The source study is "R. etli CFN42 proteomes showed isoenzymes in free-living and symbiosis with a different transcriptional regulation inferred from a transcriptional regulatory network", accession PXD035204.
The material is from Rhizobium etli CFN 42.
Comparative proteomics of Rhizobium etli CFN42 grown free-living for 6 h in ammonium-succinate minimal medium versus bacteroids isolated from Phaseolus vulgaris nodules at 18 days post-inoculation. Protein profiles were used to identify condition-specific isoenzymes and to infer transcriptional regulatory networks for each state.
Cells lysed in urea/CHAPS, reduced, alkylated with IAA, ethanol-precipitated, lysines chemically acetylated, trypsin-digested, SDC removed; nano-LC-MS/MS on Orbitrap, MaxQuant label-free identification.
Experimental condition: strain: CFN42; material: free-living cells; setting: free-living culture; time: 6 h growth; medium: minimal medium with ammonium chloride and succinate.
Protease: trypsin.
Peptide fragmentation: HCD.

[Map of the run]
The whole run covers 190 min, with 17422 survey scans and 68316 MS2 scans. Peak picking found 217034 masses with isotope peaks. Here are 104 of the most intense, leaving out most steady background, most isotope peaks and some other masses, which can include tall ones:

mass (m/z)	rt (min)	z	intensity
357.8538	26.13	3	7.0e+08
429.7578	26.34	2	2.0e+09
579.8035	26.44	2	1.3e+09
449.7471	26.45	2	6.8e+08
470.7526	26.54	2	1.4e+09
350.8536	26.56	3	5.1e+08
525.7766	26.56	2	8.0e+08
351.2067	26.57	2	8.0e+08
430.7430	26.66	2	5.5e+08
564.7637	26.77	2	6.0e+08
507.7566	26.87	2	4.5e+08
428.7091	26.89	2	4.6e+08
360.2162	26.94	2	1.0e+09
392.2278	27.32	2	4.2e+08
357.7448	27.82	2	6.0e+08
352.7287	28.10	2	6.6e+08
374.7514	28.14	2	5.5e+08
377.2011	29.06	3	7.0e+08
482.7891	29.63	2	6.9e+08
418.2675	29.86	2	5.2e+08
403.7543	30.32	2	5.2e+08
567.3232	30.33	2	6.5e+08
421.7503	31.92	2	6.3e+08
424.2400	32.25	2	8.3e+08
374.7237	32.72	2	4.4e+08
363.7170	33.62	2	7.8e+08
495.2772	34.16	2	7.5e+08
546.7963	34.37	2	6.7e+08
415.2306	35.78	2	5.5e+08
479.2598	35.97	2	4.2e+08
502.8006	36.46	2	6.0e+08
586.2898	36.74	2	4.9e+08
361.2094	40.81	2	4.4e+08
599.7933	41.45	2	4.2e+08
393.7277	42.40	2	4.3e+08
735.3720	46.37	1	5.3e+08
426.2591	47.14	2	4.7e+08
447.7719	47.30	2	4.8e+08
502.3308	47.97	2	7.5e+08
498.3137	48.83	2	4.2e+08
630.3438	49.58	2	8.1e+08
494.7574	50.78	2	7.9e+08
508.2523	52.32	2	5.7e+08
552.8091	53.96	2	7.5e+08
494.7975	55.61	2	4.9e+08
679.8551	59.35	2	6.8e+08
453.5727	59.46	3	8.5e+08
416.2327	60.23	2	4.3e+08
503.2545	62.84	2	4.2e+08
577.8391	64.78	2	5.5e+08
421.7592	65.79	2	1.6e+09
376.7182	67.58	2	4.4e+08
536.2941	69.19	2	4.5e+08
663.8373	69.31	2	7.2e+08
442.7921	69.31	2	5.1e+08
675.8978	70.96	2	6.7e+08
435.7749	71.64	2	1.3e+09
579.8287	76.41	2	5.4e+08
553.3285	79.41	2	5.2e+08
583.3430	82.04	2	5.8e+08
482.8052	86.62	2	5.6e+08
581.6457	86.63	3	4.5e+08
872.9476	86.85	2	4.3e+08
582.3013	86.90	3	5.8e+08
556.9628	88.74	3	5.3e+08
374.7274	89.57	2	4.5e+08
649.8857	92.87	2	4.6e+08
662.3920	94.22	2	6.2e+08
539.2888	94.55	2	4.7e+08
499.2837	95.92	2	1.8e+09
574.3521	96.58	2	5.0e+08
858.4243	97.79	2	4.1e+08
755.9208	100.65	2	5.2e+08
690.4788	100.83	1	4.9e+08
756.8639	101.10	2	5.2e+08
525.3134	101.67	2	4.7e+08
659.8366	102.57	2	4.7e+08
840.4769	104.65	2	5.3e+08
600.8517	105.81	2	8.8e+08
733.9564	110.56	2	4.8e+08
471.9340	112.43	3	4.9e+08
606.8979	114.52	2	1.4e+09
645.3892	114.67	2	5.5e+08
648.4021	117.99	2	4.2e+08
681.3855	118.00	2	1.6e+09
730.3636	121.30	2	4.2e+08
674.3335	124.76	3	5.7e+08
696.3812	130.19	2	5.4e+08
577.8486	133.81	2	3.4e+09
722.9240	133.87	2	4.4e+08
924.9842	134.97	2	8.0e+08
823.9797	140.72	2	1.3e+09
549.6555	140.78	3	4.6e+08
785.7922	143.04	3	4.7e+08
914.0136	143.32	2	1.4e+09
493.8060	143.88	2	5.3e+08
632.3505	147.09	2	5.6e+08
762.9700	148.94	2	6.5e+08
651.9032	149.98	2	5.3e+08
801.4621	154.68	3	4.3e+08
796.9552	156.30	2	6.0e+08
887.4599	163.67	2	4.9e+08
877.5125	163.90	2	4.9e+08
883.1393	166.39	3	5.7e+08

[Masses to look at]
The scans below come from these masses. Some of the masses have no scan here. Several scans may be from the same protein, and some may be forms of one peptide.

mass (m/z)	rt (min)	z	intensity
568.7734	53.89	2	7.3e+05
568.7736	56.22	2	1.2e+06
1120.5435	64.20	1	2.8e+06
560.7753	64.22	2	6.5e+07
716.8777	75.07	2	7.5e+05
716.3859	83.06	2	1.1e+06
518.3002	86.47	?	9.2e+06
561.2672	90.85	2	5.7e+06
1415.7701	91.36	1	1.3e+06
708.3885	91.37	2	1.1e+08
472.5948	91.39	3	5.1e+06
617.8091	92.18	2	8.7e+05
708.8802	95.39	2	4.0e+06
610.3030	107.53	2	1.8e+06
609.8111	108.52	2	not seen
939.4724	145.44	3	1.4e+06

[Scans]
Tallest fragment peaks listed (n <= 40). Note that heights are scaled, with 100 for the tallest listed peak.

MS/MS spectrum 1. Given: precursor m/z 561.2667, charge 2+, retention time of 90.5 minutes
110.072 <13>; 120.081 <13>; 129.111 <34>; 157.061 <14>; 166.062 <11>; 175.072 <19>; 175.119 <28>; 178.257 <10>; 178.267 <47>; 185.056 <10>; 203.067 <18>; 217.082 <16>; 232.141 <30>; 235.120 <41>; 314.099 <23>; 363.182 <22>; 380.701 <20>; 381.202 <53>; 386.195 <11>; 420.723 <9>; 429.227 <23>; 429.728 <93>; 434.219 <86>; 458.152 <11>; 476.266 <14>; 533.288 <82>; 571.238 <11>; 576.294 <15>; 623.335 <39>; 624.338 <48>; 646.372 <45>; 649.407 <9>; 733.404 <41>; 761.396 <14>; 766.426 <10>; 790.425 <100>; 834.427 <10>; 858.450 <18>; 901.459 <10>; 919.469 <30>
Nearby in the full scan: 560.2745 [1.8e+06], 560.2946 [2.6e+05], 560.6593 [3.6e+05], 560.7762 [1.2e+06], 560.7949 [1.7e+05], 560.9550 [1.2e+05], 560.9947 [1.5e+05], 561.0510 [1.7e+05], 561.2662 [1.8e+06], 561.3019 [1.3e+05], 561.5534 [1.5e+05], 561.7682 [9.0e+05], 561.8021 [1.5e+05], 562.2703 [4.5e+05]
Peptide: N[Deamidated]SEGSLVAMGR (confidence 0.98)
Fragment annotation:
| m/z | ion |
|---|---|
| 175.12 | y1 |
| 232.14 | y2 |
| 363.18 | y3 |
| 434.22 | y4 |
| 533.29 | y5 |
| 646.37 | y6 |
| 733.40 | y7 |
| 790.43 | y8 |
| 919.47 | y9 |
| 203.07 | b2 |
| 901.46 | y9-H2O |
| 185.06 | b2-H2O |
| 314.10 | b3-H2O |
| 458.15 | b5-H2O |
| 571.24 | b6-H2O |
| 175.07 | a2 |
| 217.08 | int SE |

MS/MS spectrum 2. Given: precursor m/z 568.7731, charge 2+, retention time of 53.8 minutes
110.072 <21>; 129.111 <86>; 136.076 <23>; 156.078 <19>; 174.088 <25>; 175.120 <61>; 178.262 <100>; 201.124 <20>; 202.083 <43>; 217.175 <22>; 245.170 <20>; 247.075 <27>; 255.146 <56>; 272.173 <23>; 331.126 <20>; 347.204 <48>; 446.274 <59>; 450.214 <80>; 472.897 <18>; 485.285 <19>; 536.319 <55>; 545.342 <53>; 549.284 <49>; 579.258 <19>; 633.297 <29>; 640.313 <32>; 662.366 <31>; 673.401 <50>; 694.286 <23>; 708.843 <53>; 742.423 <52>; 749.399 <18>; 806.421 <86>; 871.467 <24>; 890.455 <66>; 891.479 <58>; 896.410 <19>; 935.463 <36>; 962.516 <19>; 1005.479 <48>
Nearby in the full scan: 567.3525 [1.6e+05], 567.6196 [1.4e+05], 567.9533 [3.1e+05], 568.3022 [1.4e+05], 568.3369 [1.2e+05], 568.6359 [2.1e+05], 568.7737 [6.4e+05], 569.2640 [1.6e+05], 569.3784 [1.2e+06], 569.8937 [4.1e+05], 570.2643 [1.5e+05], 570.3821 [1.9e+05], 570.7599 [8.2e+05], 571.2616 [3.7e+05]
Peptide: NSEGSLVAM[Oxidation]GR (confidence 0.99)
Fragment annotation:
| m/z | ion |
|---|---|
| 175.12 | y1 |
| 450.21 | y4 |
| 549.28 | y5 |
| 662.37 | y6 |
| 749.40 | y7 |
| 806.42 | y8 |
| 935.46 | y9 |
| 202.08 | b2 |
| 331.13 | b3 |
| 485.29 | y5-CH4SO |
| 742.42 | y8-CH4SO |
| 871.47 | y9-CH4SO |
| 174.09 | a2 |

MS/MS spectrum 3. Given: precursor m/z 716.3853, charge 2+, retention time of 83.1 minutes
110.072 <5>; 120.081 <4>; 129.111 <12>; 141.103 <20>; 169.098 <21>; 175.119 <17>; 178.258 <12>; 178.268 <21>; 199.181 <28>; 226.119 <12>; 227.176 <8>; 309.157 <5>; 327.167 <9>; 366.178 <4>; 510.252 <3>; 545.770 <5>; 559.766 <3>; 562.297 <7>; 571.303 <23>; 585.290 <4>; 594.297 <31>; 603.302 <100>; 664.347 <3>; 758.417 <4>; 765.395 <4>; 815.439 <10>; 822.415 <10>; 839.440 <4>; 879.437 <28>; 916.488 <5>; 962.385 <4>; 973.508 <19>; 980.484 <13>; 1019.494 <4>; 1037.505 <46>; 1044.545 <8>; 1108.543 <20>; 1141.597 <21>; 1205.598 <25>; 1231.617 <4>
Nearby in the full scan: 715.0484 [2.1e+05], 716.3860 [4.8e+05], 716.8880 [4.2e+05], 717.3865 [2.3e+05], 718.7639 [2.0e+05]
Peptide: LIPAGTGGTM[Oxidation]TQIR (confidence 0.99)
Fragment annotation:
| m/z | ion |
|---|---|
| 175.12 | y1 |
| 664.35 | y5 |
| 765.40 | y6 |
| 822.42 | y7 |
| 879.44 | y8 |
| 980.48 | y9 |
| 1037.51 | y10 |
| 1108.54 | y11 |
| 1205.60 | y12 |
| 603.30 | y12²⁺ |
| 227.18 | b2 |
| 758.42 | y7-CH4SO |
| 815.44 | y8-CH4SO |
| 916.49 | y9-CH4SO |
| 973.51 | y10-CH4SO |
| 1019.49 | y10-H2O |
| 510.25 | y10-H2O²⁺ |
| 1044.55 | y11-CH4SO |
| 545.77 | y11-H2O²⁺ |
| 1141.60 | y12-CH4SO |
| 571.30 | y12-CH4SO²⁺ |
| 594.30 | y12-H2O²⁺ |
| 199.18 | a2 |
| 141.10 | int PA-CO |
| 169.10 | int PA |
| 226.12 | int PAG |
| 327.17 | int PAGT |

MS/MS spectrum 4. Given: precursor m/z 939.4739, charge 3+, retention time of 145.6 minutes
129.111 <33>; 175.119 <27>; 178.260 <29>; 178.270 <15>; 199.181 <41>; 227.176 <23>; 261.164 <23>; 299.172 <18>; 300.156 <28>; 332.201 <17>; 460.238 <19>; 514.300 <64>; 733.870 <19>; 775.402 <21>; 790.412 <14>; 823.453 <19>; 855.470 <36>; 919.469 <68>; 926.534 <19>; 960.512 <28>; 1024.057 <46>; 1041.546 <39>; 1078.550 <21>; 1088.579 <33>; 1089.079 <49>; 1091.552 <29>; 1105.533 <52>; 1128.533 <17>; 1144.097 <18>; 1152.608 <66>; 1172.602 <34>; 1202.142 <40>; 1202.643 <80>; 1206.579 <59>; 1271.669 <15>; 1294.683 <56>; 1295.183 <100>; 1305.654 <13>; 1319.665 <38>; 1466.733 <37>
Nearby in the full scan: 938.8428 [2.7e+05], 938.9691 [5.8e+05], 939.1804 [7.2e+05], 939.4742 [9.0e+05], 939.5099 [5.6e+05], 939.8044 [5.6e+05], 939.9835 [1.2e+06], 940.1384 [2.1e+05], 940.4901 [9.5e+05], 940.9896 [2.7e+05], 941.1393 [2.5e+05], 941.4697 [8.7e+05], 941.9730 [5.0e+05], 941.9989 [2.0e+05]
Peptide: GTPVNM[Oxidation]GEAVGVIAAQSIGEPGTQLTM[Oxidation]R (confidence 0.60)
Fragment annotation:
| m/z | ion |
|---|---|
| 175.12 | y1 |
| 919.47 | y8 |
| 460.24 | y8²⁺ |
| 1105.53 | y10 |
| 1305.65 | y12 |
| 1128.53 | b12 |
| 855.47 | y8-CH4SO |

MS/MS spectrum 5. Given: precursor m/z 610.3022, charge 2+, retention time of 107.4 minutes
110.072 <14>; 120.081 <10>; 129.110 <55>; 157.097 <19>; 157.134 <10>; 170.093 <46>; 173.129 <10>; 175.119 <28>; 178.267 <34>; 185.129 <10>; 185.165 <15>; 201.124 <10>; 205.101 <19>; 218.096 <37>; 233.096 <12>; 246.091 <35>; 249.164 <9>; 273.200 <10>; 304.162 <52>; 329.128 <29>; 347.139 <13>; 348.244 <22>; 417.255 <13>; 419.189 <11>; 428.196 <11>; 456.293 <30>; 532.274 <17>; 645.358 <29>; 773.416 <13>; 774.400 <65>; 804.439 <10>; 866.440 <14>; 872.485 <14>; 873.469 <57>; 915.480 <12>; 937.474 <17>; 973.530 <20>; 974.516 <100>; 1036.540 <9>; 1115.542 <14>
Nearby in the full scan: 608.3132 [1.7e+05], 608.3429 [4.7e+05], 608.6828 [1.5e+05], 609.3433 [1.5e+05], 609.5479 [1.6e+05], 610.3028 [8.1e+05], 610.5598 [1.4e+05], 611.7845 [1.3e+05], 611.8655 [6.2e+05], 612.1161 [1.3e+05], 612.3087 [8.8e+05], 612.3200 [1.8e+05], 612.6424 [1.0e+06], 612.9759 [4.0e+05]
Peptide: NMTVQ[Deamidated]ILDER (confidence 0.99)
Fragment annotation:
| m/z | ion |
|---|---|
| 175.12 | y1 |
| 304.16 | y2 |
| 419.19 | y3 |
| 532.27 | y4 |
| 645.36 | y5 |
| 774.40 | y6 |
| 873.47 | y7 |
| 974.52 | y8 |
| 246.09 | b2 |
| 347.14 | b3 |
| 329.13 | b3-H2O |
| 428.20 | b4-H2O |
| 218.10 | a2 |
| 173.13 | int TV-CO |
| 201.12 | int TV |
| 205.10 | int MT-CO |
| 233.10 | int MT |

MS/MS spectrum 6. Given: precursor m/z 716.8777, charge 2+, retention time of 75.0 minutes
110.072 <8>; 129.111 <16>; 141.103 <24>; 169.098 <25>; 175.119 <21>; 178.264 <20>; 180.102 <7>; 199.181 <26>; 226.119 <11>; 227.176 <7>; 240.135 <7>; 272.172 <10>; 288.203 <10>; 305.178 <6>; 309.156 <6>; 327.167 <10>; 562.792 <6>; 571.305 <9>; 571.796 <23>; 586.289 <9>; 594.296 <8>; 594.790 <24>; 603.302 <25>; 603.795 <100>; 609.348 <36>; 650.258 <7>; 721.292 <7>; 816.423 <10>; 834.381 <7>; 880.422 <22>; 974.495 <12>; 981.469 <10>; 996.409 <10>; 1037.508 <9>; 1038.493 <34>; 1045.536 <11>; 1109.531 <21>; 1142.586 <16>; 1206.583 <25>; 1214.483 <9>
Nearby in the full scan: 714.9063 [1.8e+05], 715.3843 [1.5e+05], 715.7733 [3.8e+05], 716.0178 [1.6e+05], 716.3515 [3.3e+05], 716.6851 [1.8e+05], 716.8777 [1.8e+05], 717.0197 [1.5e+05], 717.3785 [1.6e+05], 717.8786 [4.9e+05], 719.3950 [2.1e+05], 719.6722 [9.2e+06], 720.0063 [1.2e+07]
Against scan 3, the neutral mass is about 0.98 Da heavier. Recurring here: that scan's b2 and y1. Shifted by that mass: scan 3's y8 to 880.42, y9 to 981.47, y10 to 1038.49, y11 to 1109.53, y12 to 1206.58.
Peptide: LIPAGTGGTM[Oxidation]TQ[Deamidated]IR (confidence 0.90)
Fragment annotation:
| m/z | ion |
|---|---|
| 175.12 | y1 |
| 288.20 | y2 |
| 880.42 | y8 |
| 981.47 | y9 |
| 1038.49 | y10 |
| 1109.53 | y11 |
| 1206.58 | y12 |
| 603.80 | y12²⁺ |
| 227.18 | b2 |
| 816.42 | y8-CH4SO |
| 974.50 | y10-CH4SO |
| 1045.54 | y11-CH4SO |
| 1142.59 | y12-CH4SO |
| 571.80 | y12-CH4SO²⁺ |
| 594.79 | y12-H2O²⁺ |
| 199.18 | a2 |
| 141.10 | int PA-CO |
| 169.10 | int PA |
| 226.12 | int PAG |
| 327.17 | int PAGT |

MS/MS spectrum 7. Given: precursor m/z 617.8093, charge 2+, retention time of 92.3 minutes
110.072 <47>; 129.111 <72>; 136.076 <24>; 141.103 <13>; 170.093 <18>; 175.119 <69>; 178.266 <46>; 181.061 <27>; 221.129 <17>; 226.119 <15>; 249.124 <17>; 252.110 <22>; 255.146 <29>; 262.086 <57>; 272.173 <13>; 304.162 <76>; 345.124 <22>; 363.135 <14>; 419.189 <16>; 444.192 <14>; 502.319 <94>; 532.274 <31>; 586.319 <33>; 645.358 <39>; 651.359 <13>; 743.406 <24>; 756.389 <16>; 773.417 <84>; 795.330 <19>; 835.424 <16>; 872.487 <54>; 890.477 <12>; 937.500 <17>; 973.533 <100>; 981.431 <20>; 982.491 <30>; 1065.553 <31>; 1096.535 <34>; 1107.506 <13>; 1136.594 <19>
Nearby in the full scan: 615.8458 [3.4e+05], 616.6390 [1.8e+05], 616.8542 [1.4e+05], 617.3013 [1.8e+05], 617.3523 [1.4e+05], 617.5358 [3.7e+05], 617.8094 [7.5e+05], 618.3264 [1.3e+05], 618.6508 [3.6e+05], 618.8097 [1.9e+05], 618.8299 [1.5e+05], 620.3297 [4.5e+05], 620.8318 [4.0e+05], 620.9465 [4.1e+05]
Against scan 5, the neutral mass is about 15.01 Da heavier. Shared peaks include scan 5's y1, y2, y3, y4 and y5.
Peptide: NM[Oxidation]TVQILDER (confidence 0.99)
Fragment annotation:
| m/z | ion |
|---|---|
| 175.12 | y1 |
| 304.16 | y2 |
| 419.19 | y3 |
| 532.27 | y4 |
| 645.36 | y5 |
| 773.42 | y6 |
| 872.49 | y7 |
| 973.53 | y8 |
| 262.09 | b2 |
| 363.14 | b3 |
| 756.39 | y6-NH3 |
| 345.12 | b3-H2O |
| 444.19 | b4-H2O |

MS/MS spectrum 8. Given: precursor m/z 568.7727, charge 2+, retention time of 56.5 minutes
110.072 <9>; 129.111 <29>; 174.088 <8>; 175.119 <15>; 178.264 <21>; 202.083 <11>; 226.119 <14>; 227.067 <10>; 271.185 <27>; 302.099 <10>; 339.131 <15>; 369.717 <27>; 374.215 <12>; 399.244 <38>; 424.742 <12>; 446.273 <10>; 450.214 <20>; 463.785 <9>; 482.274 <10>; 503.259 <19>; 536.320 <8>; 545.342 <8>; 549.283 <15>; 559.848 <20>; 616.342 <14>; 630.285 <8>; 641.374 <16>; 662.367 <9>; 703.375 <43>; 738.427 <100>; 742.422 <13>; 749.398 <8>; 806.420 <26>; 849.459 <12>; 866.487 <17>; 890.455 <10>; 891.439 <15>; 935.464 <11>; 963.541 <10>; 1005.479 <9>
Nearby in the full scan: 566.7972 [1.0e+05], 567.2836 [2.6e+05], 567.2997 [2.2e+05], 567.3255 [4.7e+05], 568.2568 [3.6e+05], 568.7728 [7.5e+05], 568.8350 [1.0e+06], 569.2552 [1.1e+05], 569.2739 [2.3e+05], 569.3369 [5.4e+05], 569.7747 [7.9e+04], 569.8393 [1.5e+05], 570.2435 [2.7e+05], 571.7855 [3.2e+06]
The same precursor as scan 2, but 3 min later. The peaks in common include that scan's b2, y1, y4, y5, y6, y7, y8 and y9.
Peptide: NSEGSLVAM[Oxidation]GR (confidence 0.99)
Fragment annotation:
| m/z | ion |
|---|---|
| 175.12 | y1 |
| 450.21 | y4 |
| 549.28 | y5 |
| 662.37 | y6 |
| 749.40 | y7 |
| 806.42 | y8 |
| 935.46 | y9 |
| 202.08 | b2 |
| 742.42 | y8-CH4SO |
| 174.09 | a2 |

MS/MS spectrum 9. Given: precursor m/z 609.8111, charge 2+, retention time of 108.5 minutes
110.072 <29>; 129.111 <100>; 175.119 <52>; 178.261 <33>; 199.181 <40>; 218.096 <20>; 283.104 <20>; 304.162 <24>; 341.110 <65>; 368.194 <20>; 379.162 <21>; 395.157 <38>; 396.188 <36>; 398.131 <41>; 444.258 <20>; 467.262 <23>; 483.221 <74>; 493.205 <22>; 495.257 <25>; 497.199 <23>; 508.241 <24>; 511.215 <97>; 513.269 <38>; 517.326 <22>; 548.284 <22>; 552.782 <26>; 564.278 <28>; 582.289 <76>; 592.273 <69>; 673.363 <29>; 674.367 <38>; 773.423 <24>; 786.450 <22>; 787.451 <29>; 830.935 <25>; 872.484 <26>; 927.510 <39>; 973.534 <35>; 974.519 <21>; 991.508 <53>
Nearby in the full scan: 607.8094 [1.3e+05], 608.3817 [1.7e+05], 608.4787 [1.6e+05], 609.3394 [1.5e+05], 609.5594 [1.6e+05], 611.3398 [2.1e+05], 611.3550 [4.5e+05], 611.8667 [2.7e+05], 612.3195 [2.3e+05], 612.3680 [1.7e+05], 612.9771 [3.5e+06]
Against scan 5, this peptide measures about 0.98 Da lighter. Shared peaks include scan 5's y1 and y2. Shifted by that mass: scan 5's y6 to 773.42, y7 to 872.48, y8 to 973.53.
Peptide: NMTVQILDER (confidence 0.90)
Fragment annotation:
| m/z | ion |
|---|---|
| 175.12 | y1 |
| 304.16 | y2 |
| 773.42 | y6 |
| 872.48 | y7 |
| 973.53 | y8 |
| 218.10 | a2 |

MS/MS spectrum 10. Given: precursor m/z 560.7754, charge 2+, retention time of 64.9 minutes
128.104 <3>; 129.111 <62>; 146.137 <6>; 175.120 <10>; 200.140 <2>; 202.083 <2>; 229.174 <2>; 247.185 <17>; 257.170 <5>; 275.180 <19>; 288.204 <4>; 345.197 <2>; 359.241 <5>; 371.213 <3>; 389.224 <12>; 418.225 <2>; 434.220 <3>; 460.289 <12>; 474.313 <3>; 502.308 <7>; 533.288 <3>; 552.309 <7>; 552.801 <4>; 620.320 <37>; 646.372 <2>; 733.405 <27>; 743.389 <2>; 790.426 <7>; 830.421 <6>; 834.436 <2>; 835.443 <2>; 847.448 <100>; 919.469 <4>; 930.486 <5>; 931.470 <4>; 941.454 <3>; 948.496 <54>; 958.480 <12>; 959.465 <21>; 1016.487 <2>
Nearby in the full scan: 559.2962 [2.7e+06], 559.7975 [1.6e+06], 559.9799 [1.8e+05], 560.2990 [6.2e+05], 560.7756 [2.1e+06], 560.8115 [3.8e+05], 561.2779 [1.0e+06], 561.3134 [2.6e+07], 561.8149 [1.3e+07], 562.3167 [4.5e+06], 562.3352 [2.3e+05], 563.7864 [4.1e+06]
Relative to scan 1, the neutral mass is about 0.98 Da lighter. Recurring here: scan 1's y1, y4, y5, y6, y7, y8 and y9. Moved by the same mass: that scan's b2 to 202.08.
Peptide: NSEGSLVAMGR (confidence 0.90)
Fragment annotation:
| m/z | ion |
|---|---|
| 175.12 | y1 |
| 434.22 | y4 |
| 533.29 | y5 |
| 646.37 | y6 |
| 733.41 | y7 |
| 790.43 | y8 |
| 919.47 | y9 |
| 202.08 | b2 |

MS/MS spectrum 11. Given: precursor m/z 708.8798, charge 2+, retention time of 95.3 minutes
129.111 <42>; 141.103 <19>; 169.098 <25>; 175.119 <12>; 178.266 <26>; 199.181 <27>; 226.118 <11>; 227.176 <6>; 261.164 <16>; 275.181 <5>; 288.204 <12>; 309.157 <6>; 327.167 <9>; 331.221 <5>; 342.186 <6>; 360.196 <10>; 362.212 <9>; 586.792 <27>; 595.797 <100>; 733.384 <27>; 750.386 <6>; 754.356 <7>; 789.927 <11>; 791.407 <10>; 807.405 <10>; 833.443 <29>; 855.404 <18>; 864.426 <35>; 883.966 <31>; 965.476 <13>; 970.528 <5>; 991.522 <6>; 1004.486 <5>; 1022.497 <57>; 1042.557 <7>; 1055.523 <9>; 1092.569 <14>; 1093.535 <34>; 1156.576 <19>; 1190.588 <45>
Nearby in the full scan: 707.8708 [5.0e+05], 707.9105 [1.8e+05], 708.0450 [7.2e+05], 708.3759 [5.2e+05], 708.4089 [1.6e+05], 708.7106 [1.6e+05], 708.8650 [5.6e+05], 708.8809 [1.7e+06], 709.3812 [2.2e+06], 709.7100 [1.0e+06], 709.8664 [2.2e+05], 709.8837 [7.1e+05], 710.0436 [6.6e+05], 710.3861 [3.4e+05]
Relative to scan 6, the neutral mass is about 16.00 Da lighter. The peaks in common include that scan's b2, y1 and y2. Moved by the same mass: scan 6's y8 to 864.43, y9 to 965.48, y10 to 1022.50, y11 to 1093.54, y12 to 1190.59.
Peptide: LIPAGTGGTMTQ[Deamidated]IR (confidence 0.95)
Fragment annotation:
| m/z | ion |
|---|---|
| 175.12 | y1 |
| 288.20 | y2 |
| 750.39 | y6 |
| 807.41 | y7 |
| 864.43 | y8 |
| 965.48 | y9 |
| 1022.50 | y10 |
| 1093.54 | y11 |
| 1190.59 | y12 |
| 595.80 | y12²⁺ |
| 227.18 | b2 |
| 1004.49 | y10-H2O |
| 586.79 | y12-H2O²⁺ |
| 199.18 | a2 |
| 141.10 | int PA-CO |
| 169.10 | int PA |
| 226.12 | int PAG |
| 327.17 | int PAGT |

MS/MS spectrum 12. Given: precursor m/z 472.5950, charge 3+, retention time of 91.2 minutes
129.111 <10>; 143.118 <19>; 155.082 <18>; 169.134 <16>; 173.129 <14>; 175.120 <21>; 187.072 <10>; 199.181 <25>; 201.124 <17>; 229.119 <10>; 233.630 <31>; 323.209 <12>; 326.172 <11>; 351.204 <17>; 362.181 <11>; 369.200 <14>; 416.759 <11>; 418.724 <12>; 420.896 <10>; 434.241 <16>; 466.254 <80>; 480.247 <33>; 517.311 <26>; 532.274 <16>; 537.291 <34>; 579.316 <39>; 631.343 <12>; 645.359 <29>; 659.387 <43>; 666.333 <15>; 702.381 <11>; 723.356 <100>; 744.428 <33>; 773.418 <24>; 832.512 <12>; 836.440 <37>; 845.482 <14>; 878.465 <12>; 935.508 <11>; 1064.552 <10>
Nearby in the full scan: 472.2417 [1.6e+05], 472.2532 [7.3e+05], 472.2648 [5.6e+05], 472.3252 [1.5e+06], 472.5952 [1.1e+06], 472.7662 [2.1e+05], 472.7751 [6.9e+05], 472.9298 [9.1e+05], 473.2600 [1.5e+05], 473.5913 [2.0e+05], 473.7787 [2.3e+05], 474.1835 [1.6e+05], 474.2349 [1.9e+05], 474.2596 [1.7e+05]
Peptide: LIPAGTGGTMTQIR (confidence 0.60)
Fragment annotation:
| m/z | ion |
|---|---|
| 175.12 | y1 |
| 517.31 | y4 |
| 199.18 | a2 |

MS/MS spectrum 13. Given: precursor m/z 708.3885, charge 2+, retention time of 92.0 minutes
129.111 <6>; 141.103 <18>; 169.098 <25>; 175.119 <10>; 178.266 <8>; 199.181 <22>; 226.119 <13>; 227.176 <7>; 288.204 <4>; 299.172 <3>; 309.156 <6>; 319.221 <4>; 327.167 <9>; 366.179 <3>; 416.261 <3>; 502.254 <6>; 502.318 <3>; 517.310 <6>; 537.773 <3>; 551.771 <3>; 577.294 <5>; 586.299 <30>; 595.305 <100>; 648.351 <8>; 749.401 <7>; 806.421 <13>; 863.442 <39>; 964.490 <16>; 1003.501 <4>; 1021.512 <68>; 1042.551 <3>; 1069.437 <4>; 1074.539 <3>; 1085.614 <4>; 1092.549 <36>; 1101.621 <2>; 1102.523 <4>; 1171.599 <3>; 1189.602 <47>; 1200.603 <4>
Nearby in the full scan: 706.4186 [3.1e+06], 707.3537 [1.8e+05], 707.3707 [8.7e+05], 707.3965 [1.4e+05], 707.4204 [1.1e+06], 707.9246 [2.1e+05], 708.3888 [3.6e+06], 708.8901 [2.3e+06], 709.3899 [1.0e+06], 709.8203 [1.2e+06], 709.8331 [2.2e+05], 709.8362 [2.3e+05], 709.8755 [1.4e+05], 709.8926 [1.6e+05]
Against scan 11, the neutral mass is about 0.98 Da lighter. The peaks in common include that scan's b2, y1 and y2. Shifted by that mass: that scan's y6 to 749.40, y7 to 806.42, y8 to 863.44, y9 to 964.49, y10 to 1021.51.
Peptide: LIPAGTGGTMTQIR (confidence 0.99)
Fragment annotation:
| m/z | ion |
|---|---|
| 175.12 | y1 |
| 288.20 | y2 |
| 416.26 | y3 |
| 517.31 | y4 |
| 648.35 | y5 |
| 749.40 | y6 |
| 806.42 | y7 |
| 863.44 | y8 |
| 964.49 | y9 |
| 1021.51 | y10 |
| 1092.55 | y11 |
| 1189.60 | y12 |
| 595.31 | y12²⁺ |
| 227.18 | b2 |
| 1003.50 | y10-H2O |
| 502.25 | y10-H2O²⁺ |
| 1074.54 | y11-H2O |
| 537.77 | y11-H2O²⁺ |
| 1171.60 | y12-H2O |
| 586.30 | y12-H2O²⁺ |
| 199.18 | a2 |
| 141.10 | int PA-CO |
| 169.10 | int PA |
| 226.12 | int PAG |
| 327.17 | int PAGT |

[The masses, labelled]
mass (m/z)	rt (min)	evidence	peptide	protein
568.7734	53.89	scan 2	NSEGSLVAM[Oxidation]GR	rpoC
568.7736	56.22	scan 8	NSEGSLVAM[Oxidation]GR	rpoC
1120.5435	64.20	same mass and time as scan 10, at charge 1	NSEGSLVAMGR	rpoC
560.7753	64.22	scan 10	NSEGSLVAMGR	rpoC
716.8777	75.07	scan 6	LIPAGTGGTM[Oxidation]TQ[Deamidated]IR	rpoC
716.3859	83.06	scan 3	LIPAGTGGTM[Oxidation]TQIR	rpoC
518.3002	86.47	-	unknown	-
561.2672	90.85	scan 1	N[Deamidated]SEGSLVAMGR	rpoC
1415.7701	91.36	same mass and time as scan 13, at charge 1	LIPAGTGGTMTQIR	rpoC
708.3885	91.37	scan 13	LIPAGTGGTMTQIR	rpoC
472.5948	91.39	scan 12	LIPAGTGGTMTQIR (uncertain)	rpoC, if the peptide is right
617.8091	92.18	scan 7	NM[Oxidation]TVQILDER	rpoC
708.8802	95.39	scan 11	LIPAGTGGTMTQ[Deamidated]IR	rpoC
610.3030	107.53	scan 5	NMTVQ[Deamidated]ILDER	rpoC
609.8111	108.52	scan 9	NMTVQILDER	rpoC
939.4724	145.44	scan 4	GTPVNM[Oxidation]GEAVGVIAAQSIGEPGTQLTM[Oxidation]R (uncertain)	rpoC, if the peptide is right

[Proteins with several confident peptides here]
- Scans 1, 2, 3, 5, 6, 7, 8, 9, 10, 11 and 13: 3 peptides of DNA-directed RNA polymerase subunit beta' (rpoC, Q2K9M3). These scans cover residues 964-984 and 1351-1364 of its 1402 residues. Scans 4 and 12 may belong here too.